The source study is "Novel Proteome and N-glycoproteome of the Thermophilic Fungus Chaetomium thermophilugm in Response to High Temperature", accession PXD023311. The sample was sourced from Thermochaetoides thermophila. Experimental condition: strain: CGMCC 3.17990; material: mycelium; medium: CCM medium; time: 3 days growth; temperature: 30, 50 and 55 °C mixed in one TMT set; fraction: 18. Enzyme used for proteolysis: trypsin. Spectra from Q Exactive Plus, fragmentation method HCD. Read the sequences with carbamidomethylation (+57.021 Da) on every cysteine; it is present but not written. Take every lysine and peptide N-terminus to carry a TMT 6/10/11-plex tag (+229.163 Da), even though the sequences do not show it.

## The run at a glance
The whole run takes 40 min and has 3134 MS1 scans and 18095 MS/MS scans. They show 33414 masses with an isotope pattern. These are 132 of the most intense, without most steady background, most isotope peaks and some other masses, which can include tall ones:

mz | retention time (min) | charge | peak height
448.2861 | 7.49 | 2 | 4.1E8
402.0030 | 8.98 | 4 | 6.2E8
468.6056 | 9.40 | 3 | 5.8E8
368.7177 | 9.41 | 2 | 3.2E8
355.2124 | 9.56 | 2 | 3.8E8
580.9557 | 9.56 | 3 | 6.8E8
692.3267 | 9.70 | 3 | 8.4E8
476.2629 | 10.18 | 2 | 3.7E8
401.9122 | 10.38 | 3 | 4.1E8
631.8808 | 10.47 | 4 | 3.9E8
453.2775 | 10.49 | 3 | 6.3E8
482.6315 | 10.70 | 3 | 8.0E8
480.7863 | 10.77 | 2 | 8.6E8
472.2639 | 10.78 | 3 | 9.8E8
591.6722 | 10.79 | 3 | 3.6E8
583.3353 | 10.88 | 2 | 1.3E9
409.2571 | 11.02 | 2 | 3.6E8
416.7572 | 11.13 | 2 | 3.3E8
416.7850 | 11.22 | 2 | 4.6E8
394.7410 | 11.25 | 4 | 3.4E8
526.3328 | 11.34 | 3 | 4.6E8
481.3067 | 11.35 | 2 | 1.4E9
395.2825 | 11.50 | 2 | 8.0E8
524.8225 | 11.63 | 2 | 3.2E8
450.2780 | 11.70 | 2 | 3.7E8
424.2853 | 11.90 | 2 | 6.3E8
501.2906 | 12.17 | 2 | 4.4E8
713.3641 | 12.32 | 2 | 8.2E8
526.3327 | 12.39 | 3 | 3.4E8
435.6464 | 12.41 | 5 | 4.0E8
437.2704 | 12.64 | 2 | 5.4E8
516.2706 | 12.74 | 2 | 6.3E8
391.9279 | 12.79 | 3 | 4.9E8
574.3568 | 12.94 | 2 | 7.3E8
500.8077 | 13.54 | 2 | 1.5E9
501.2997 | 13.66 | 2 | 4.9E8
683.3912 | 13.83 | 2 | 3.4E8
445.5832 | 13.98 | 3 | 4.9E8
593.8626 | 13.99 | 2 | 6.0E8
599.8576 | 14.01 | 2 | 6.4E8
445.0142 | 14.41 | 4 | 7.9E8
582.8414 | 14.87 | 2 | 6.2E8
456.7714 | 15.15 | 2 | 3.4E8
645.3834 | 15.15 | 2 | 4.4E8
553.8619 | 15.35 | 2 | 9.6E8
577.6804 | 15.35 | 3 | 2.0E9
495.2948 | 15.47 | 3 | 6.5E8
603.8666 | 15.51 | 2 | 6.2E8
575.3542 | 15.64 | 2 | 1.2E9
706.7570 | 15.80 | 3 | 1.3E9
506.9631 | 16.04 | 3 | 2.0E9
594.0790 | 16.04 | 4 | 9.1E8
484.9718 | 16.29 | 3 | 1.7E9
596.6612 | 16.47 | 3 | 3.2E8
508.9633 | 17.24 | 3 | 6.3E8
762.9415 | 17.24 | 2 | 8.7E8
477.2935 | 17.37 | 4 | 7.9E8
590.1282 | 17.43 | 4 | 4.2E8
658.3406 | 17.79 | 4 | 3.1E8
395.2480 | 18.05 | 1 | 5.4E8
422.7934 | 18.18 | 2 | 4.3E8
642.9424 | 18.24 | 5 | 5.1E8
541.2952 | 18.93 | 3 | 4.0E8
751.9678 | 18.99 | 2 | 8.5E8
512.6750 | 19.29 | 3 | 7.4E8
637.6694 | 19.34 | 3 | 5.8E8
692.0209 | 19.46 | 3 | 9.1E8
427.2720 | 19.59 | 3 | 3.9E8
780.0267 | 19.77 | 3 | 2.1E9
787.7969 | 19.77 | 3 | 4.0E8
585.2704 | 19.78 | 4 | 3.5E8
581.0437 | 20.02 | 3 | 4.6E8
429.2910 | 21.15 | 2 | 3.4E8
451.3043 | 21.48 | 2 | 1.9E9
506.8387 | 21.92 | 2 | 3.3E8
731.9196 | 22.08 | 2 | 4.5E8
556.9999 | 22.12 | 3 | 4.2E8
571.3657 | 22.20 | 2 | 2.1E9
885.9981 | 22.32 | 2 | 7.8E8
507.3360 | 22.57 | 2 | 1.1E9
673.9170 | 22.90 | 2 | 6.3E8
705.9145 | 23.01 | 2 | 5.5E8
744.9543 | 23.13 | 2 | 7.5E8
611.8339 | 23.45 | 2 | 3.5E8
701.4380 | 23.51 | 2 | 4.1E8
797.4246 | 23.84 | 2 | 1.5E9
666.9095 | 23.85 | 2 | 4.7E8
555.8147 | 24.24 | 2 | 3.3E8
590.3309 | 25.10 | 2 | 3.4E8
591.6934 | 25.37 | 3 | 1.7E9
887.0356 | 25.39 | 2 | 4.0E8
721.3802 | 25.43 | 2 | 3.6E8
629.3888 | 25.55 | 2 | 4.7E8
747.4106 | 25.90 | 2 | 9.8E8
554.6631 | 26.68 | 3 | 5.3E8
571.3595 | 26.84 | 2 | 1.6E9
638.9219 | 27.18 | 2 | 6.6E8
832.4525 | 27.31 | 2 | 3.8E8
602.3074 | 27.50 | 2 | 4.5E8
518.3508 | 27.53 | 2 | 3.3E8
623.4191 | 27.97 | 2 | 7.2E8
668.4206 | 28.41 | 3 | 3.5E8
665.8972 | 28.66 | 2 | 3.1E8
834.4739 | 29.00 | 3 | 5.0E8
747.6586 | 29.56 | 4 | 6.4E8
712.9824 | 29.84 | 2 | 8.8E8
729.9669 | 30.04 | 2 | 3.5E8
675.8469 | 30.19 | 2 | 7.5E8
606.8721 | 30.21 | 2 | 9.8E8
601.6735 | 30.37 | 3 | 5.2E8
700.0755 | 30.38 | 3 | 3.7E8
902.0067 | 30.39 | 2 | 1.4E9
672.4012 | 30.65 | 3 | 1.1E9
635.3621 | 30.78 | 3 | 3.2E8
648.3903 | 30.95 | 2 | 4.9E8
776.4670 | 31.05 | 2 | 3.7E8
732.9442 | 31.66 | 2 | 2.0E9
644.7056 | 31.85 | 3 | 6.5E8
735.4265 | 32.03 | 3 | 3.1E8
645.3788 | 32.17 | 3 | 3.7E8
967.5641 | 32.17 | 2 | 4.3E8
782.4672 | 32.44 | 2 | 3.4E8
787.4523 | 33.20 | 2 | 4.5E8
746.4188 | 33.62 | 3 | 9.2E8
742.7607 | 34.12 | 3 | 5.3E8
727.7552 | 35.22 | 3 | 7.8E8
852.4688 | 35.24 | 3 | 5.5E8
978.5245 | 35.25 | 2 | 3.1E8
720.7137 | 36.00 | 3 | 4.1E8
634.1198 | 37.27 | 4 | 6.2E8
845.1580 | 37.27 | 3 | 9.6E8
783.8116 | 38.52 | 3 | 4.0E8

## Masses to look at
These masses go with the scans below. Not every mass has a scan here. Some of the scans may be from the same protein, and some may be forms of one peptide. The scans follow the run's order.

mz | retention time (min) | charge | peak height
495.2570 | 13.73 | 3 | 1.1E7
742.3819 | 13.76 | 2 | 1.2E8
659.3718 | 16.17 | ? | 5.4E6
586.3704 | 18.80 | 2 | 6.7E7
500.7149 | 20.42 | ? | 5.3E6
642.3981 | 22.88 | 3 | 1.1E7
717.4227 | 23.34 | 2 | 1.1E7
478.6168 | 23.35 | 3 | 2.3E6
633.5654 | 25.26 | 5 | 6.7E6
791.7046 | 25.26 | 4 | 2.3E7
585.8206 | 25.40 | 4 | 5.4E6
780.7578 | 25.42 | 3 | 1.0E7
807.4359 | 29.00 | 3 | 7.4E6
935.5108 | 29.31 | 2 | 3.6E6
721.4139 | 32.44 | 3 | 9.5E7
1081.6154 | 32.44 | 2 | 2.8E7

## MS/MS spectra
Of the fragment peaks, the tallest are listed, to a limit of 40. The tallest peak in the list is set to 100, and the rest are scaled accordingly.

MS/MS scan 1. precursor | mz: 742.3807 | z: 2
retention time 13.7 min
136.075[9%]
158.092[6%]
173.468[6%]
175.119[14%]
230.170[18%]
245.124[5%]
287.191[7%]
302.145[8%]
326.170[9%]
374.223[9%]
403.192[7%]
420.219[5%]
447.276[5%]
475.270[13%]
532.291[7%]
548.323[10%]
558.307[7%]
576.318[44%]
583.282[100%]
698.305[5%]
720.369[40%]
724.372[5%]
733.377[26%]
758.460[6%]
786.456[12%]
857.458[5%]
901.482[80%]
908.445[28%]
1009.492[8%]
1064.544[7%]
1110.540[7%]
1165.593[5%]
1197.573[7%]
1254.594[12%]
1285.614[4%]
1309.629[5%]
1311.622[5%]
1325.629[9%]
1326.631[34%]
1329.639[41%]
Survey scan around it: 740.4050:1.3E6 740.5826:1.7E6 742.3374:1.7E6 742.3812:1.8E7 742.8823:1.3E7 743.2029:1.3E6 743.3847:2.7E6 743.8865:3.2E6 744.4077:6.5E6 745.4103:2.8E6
Ions assigned: 175.119 [y1]; 420.219 [y4]; 583.282 [y5]; 698.305 [y6]; 908.445 [y8]; 1009.492 [y9]; 1110.540 [y10]; 1197.573 [y11]; 287.191 [b1]; 374.223 [b2]; 475.270 [b3]; 576.318 [b4]; 786.456 [b6]; 901.482 [b7]; 1064.544 [b8]; 1165.593 [b9]; 158.092 [y1-NH3]; 245.124 [y2-NH3]; 302.145 [y3-NH3]; 403.192 [y4-NH3]; 558.307 [b4-H2O]; 447.276 [a3]; 548.323 [a4]; 758.460 [a6]; 733.377 [prec-H2O(2+)]; 326.170 [internal-PID]; 136.075 [imm(Y)]; 230.170 [whole tag]
Putative peptide: GSTTPIDYTGSR
Posterior probability: 0.99
From: protein disulfide-isomerase (CTHT_0065740, G0SGB6, Chaetomium thermophilum)

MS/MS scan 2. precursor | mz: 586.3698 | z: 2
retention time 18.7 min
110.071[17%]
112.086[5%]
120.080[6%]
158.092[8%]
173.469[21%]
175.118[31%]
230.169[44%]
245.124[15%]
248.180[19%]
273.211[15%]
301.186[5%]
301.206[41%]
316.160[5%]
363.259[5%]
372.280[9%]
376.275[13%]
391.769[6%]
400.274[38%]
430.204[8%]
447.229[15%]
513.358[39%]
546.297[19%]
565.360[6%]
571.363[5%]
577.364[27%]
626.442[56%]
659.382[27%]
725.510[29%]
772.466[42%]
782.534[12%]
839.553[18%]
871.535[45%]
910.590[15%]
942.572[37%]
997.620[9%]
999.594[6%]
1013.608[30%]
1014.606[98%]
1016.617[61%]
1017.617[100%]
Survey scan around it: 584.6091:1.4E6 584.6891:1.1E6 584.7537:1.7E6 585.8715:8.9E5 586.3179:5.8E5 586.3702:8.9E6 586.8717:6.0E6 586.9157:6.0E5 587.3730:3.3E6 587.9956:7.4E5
Ions assigned: 175.118 [y1]; 447.229 [y5]; 546.297 [y6]; 659.382 [y7]; 772.466 [y8]; 871.535 [y9]; 301.206 [b1]; 400.274 [b2]; 513.358 [b3]; 626.442 [b4]; 725.510 [b5]; 782.534 [b6]; 839.553 [b7]; 910.590 [b8]; 997.620 [b9]; 158.092 [y1-NH3]; 245.124 [y2-NH3]; 316.160 [y3-NH3]; 430.204 [y5-NH3]; 273.211 [a1]; 372.280 [a2]; 577.364 [prec-H2O(2+)]; 112.086 [imm(R-NH3)]; 230.169 [whole tag]
Putative peptide: AVILVGGASR
Posterior probability: 0.99
From: Mannose-1-phosphate guanyltransferase (CTHT_0063970, G0SEJ5, Chaetomium thermophilum)

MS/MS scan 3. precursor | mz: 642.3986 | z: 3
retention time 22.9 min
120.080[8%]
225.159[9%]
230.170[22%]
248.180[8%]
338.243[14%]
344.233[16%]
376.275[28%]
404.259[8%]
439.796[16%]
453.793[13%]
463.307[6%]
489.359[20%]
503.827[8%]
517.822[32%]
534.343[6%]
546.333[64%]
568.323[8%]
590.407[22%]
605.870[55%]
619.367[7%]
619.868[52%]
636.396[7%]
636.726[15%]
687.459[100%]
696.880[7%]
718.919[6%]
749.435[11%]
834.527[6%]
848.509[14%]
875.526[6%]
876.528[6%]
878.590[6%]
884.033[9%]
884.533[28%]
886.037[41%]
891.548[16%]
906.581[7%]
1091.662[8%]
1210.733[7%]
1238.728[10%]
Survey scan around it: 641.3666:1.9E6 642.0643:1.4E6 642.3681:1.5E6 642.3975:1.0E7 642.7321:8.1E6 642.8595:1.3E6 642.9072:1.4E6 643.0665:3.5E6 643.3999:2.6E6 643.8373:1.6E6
Ions assigned: 376.275 [y1]; 489.359 [y2]; 590.407 [y3]; 687.459 [y4]; 344.233 [y4(2+)]; 834.527 [y5]; 891.548 [y6]; 404.259 [b3(2+)]; 906.581 [b4]; 453.793 [b4(2+)]; 517.822 [b5(2+)]; 1091.662 [b6]; 546.333 [b6(2+)]; 1238.728 [b7]; 619.868 [b7(2+)]; 718.919 [b9(2+)]; 878.590 [a4]; 1210.733 [a7]; 636.396 [prec-H2O(3+)]; 636.726 [prec-NH3(3+)]; 120.080 [imm(F)]; 230.170 [whole tag]
Putative peptide: KYGVQGFPTLK
Posterior probability: 0.99
From: protein disulfide-isomerase (CTHT_0065740, G0SGB6, Chaetomium thermophilum)

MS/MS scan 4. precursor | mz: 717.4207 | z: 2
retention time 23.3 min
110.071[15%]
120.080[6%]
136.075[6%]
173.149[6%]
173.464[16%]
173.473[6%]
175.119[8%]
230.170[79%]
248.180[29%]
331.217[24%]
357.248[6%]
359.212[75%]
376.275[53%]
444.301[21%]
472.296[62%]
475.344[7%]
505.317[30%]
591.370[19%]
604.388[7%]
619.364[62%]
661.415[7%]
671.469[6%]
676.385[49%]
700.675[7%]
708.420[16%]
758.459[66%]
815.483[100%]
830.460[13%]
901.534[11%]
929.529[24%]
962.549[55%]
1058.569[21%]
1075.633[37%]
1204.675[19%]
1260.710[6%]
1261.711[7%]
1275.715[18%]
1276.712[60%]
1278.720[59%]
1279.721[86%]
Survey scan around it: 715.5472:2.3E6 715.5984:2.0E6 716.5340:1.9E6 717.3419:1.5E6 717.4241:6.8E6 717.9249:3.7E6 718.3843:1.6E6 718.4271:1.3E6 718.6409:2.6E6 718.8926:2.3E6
Ions assigned: 376.275 [y1]; 505.317 [y2]; 604.388 [y3]; 758.459 [y5]; 815.483 [y6]; 962.549 [y7]; 1075.633 [y8]; 359.212 [b1]; 472.296 [b2]; 619.364 [b3]; 676.385 [b4]; 830.460 [b6]; 929.529 [b7]; 1058.569 [b8]; 331.217 [a1]; 444.301 [a2]; 591.370 [a3]; 901.534 [a7]; 708.420 [prec-H2O(2+)]; 120.080 [imm(F)]; 230.170 [whole tag]
Putative peptide: ELFGPGVEK
Posterior probability: 0.99
From: Replication factor C subunit 5 (CTHT_0013780, G0S1J1, Chaetomium thermophilum)

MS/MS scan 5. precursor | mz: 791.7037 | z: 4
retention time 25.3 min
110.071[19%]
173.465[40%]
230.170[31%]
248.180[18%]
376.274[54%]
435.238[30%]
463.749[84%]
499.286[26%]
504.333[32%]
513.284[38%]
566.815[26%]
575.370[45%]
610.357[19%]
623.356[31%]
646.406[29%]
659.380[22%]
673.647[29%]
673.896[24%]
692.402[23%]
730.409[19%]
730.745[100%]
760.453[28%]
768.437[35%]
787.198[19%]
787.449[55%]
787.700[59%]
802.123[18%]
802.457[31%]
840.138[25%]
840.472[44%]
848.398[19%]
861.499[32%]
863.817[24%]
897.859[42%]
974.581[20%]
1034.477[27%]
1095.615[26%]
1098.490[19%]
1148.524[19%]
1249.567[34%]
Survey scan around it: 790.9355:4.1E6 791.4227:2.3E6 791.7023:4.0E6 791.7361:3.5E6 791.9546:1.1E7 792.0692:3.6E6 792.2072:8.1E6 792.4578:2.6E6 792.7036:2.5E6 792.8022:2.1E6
Ions assigned: 376.274 [y1]; 504.333 [y2]; 575.370 [y3]; 646.406 [y4]; 760.453 [y5]; 861.499 [y6]; 974.581 [y7]; 566.815 [b6(2+)]; 623.356 [b7(2+)]; 610.357 [b10(3+)]; 659.380 [b11(3+)]; 692.402 [b12(3+)]; 1095.615 [b13(2+)]; 730.745 [b13(3+)]; 768.437 [b14(3+)]; 802.123 [b15(3+)]; 840.138 [b16(3+)]; 863.817 [b17(3+)]; 787.198 [prec-H2O(4+)]; 787.449 [prec-NH3(4+)]; 230.170 [whole tag]; 787.700 [prec-NH3(4+) iso1]; 802.457 [b15(3+) iso1]; 840.472 [b16(3+) iso1]
Putative peptide: KAEESELPKEFVDITNAAQK
Posterior probability: 0.99
From: ATP-dependent RNA helicase (CTHT_0033080, G0S5I5, Chaetomium thermophilum)

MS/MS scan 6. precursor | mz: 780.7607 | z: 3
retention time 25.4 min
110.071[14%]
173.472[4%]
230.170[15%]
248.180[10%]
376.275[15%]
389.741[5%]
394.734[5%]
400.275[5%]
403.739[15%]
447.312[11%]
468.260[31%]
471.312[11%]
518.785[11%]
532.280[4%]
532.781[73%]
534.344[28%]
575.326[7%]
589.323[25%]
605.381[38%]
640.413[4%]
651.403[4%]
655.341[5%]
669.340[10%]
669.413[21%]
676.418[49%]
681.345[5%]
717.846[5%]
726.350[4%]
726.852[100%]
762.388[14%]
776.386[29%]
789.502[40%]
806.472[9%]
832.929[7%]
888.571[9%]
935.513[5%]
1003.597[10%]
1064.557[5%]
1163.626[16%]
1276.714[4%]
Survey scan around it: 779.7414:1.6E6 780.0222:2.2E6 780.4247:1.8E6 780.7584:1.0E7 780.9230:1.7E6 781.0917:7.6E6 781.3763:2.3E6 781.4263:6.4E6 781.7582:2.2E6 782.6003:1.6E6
Ions assigned: 376.275 [y1]; 447.312 [y2]; 534.344 [y3]; 605.381 [y4]; 676.418 [y5]; 789.502 [y6]; 888.571 [y7]; 1003.597 [y8]; 1163.626 [y9]; 1276.714 [y10]; 400.275 [b2]; 471.312 [b3]; 669.413 [b5]; 806.472 [b6]; 403.739 [b6(2+)]; 935.513 [b7]; 468.260 [b7(2+)]; 1064.557 [b8]; 532.781 [b8(2+)]; 589.323 [b9(2+)]; 669.340 [b10(2+)]; 726.852 [b11(2+)]; 776.386 [b12(2+)]; 832.929 [b13(2+)]; 651.403 [b5-H2O]; 394.734 [b6-H2O(2+)]; 717.846 [b11-H2O(2+)]; 110.071 [imm(H)]; 230.170 [whole tag]
Putative peptide: VAAPTHEEICDVLAASAK
Posterior probability: 0.99
From: Replication factor C subunit 5 (CTHT_0013780, G0S1J1, Chaetomium thermophilum)

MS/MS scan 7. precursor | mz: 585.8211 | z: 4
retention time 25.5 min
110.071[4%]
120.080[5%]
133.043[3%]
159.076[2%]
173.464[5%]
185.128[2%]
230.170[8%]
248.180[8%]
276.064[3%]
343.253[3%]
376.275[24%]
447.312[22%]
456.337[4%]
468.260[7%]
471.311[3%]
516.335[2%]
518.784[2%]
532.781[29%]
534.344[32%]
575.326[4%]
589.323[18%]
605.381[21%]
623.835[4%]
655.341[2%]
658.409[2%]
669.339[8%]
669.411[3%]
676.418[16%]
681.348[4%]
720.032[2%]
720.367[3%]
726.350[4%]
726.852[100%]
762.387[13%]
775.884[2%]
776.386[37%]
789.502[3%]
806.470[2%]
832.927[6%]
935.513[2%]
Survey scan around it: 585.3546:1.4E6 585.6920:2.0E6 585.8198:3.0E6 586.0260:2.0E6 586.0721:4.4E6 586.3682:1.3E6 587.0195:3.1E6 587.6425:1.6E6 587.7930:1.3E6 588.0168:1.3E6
The same neutral mass as scan 6, in a different charge state and at about the same time. Recurring here: scan 6's b12(2+), b13(2+), y1, y2, y3, y4, y5 and y6.
Ions assigned: 376.275 [y1]; 447.312 [y2]; 534.344 [y3]; 605.381 [y4]; 676.418 [y5]; 789.502 [y6]; 471.311 [b3]; 669.411 [b5]; 806.470 [b6]; 935.513 [b7]; 468.260 [b7(2+)]; 532.781 [b8(2+)]; 589.323 [b9(2+)]; 669.339 [b10(2+)]; 726.852 [b11(2+)]; 776.386 [b12(2+)]; 832.927 [b13(2+)]; 516.335 [y3-H2O]; 658.409 [y5-H2O]; 159.076 [internal-AS]; 185.128 [internal-LA]; 276.064 [internal-CD]; 110.071 [imm(H)]; 133.043 [imm(C(cam))]; 230.170 [whole tag]
Putative peptide: VAAPTHEEICDVLAASAK
Posterior probability: 0.99
From: Replication factor C subunit 5 (CTHT_0013780, G0S1J1, Chaetomium thermophilum)

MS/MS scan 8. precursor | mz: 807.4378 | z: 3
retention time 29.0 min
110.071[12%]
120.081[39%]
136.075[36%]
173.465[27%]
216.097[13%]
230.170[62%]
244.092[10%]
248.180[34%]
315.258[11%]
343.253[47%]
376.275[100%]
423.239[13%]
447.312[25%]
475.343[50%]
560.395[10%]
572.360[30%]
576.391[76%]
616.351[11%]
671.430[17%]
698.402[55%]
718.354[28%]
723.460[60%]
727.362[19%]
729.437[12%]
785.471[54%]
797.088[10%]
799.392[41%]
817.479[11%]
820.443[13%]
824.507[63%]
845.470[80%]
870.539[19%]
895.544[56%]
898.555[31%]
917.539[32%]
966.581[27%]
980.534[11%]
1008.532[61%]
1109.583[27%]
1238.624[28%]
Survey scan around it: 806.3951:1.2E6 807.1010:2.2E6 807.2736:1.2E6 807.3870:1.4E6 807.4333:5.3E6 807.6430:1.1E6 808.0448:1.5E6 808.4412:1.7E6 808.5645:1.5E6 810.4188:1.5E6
Ions assigned: 376.275 [y1]; 475.343 [y2]; 576.391 [y3]; 723.460 [y4]; 824.507 [y5]; 895.544 [y6]; 966.581 [y7]; 343.253 [b1]; 698.402 [b5]; 845.470 [b6]; 1008.532 [b7]; 1109.583 [b8]; 1238.624 [b9]; 315.258 [a1]; 817.479 [a6]; 980.534 [a7]; 216.097 [internal-NT]; 244.092 [internal-EN]; 120.081 [imm(F)]; 136.075 [imm(Y)]; 230.170 [whole tag]
Putative peptide: LPGSNFYTENTAATFTVK selected as M+1
Posterior probability: 0.99
From: chitin synthase (CTHT_0030070, G0S3N9, Chaetomium thermophilum)

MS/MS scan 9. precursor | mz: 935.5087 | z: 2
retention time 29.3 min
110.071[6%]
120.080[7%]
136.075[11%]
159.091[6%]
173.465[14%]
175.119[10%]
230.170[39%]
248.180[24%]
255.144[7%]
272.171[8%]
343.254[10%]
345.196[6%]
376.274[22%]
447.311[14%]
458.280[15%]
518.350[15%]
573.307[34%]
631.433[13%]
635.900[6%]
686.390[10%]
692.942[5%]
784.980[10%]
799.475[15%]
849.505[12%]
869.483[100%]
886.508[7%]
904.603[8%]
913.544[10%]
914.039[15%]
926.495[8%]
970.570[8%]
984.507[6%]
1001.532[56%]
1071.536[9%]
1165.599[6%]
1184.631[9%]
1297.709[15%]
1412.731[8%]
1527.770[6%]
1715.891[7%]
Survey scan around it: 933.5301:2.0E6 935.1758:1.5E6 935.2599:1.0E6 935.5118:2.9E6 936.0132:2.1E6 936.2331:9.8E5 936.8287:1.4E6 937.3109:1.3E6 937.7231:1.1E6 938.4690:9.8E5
Ions assigned: 175.119 [y1]; 272.171 [y2]; 869.483 [y9]; 984.507 [y10]; 1071.536 [y11]; 1184.631 [y12]; 1297.709 [y13]; 1412.731 [y14]; 1527.770 [y15]; 343.254 [b1]; 458.280 [b2]; 573.307 [b3]; 686.390 [b4]; 799.475 [b5]; 886.508 [b6]; 1001.532 [b7]; 255.144 [y2-NH3]; 926.495 [prec-H2O(2+)]; 230.170 [whole tag]
Putative peptide: LN[Deamidated]DLLSDPTSGIAAPR
Posterior probability: 0.99
From: ATP-dependent RNA helicase (CTHT_0033080, G0S5I5, Chaetomium thermophilum)

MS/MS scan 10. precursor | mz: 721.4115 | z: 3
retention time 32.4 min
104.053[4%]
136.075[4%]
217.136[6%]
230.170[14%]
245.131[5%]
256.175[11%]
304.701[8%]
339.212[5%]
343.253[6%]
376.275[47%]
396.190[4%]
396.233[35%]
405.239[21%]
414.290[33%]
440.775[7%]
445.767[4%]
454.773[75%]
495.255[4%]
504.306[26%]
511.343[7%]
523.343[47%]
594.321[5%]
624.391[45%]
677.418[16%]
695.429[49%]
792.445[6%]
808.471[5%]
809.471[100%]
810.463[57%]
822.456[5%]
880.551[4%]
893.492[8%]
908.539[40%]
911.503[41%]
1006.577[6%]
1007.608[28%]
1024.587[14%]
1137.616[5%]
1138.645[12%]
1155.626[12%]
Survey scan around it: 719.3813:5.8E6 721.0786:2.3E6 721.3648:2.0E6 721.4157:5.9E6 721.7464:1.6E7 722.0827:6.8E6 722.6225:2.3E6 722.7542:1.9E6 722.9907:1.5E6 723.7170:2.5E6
Ions assigned: 376.275 [y1]; 523.343 [y2]; 624.391 [y3]; 911.503 [y6]; 1024.587 [y7]; 1155.626 [y8]; 343.253 [b1]; 414.290 [b2]; 511.343 [b3]; 695.429 [b5]; 809.471 [b6]; 908.539 [b7]; 1007.608 [b8]; 1138.645 [b9]; 339.212 [y4-H2O(2+)]; 893.492 [y6-H2O]; 1006.577 [y7-H2O]; 1137.616 [y8-H2O]; 677.418 [b5-H2O]; 792.445 [b6-NH3]; 217.136 [internal-ML-CO]; 245.131 [internal-ML]; 396.190 [internal-PPSN]; 495.255 [internal-PPSNV]; 594.321 [internal-PPSNVV]; 104.053 [imm(M)]; 230.170 [whole tag]
Putative peptide: LAPPSNVVMLTDATFK
Posterior probability: 0.99
From: protein disulfide-isomerase (CTHT_0065740, G0SGB6, Chaetomium thermophilum)

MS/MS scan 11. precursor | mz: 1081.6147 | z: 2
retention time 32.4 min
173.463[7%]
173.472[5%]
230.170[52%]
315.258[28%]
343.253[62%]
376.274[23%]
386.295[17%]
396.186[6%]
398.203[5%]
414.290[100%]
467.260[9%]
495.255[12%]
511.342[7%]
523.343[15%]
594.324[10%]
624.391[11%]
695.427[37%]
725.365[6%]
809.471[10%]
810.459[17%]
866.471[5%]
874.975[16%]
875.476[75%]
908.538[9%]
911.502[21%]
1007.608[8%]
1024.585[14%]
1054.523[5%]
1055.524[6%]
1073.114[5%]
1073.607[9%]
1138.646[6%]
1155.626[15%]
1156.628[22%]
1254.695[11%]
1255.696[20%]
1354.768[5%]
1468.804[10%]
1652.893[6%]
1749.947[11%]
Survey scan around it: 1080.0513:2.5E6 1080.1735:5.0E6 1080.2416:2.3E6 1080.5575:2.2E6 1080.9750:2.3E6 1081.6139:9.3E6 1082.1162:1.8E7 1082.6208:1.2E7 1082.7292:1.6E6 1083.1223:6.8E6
The same neutral mass as scan 10, in a different charge state and at about the same time. Recurring here: that scan's b8, b9, y1, y2, y3, y6, y7 and y8.
Ions assigned: 376.274 [y1]; 523.343 [y2]; 624.391 [y3]; 810.459 [y5]; 911.502 [y6]; 1024.585 [y7]; 1155.626 [y8]; 1254.695 [y9]; 874.975 [y14(2+)]; 343.253 [b1]; 414.290 [b2]; 511.342 [b3]; 695.427 [b5]; 809.471 [b6]; 908.538 [b7]; 1007.608 [b8]; 1138.646 [b9]; 315.258 [a1]; 386.295 [a2]; 396.186 [internal-PPSN]; 398.203 [internal-PSNV]; 495.255 [internal-PPSNV]; 594.324 [internal-PPSNVV]; 230.170 [whole tag]
Putative peptide: LAPPSNVVMLTDATFK
Posterior probability: 0.99
From: protein disulfide-isomerase (CTHT_0065740, G0SGB6, Chaetomium thermophilum)

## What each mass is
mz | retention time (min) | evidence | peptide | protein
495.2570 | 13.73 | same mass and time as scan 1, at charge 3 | GSTTPIDYTGSR | protein disulfide-isomerase (G0SGB6)
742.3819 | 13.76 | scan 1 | GSTTPIDYTGSR | protein disulfide-isomerase (G0SGB6)
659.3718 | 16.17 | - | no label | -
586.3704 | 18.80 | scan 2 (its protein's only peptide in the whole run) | AVILVGGASR | Mannose-1-phosphate guanyltransferase (G0SEJ5) (rests on one peptide)
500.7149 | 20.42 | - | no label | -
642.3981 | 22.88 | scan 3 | KYGVQGFPTLK | protein disulfide-isomerase (G0SGB6)
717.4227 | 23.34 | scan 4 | ELFGPGVEK | Replication factor C subunit 5 (G0S1J1)
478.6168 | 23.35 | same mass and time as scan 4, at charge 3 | ELFGPGVEK | Replication factor C subunit 5 (G0S1J1)
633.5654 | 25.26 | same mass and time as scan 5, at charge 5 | KAEESELPKEFVDITNAAQK | ATP-dependent RNA helicase (G0S5I5)
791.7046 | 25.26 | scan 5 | KAEESELPKEFVDITNAAQK | ATP-dependent RNA helicase (G0S5I5)
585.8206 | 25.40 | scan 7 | VAAPTHEEICDVLAASAK | Replication factor C subunit 5 (G0S1J1)
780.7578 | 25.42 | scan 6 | VAAPTHEEICDVLAASAK | Replication factor C subunit 5 (G0S1J1)
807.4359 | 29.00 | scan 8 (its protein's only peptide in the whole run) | LPGSNFYTENTAATFTVK selected as M+1 | chitin synthase (G0S3N9) (rests on one peptide)
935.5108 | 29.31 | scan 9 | LN[Deamidated]DLLSDPTSGIAAPR | ATP-dependent RNA helicase (G0S5I5)
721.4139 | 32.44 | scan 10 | LAPPSNVVMLTDATFK | protein disulfide-isomerase (G0SGB6)
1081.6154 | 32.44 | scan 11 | LAPPSNVVMLTDATFK | protein disulfide-isomerase (G0SGB6)

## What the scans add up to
- Scans 1, 3, 10 and 11: 3 peptides of protein disulfide-isomerase (CTHT_0065740, G0SGB6, Chaetomium thermophilum). These scans cover residues 90-100, 137-152 and 226-237 of its 372 residues.
- Scans 4, 6 and 7: 2 peptides of Replication factor C subunit 5 (CTHT_0013780, G0S1J1, Chaetomium thermophilum). These scans cover residues 58-66 and 184-201 of its 352 residues.
- Scans 5 and 9: 2 peptides of ATP-dependent RNA helicase (CTHT_0033080, G0S5I5, Chaetomium thermophilum). These scans cover residues 221-236 and 493-512 of its 632 residues.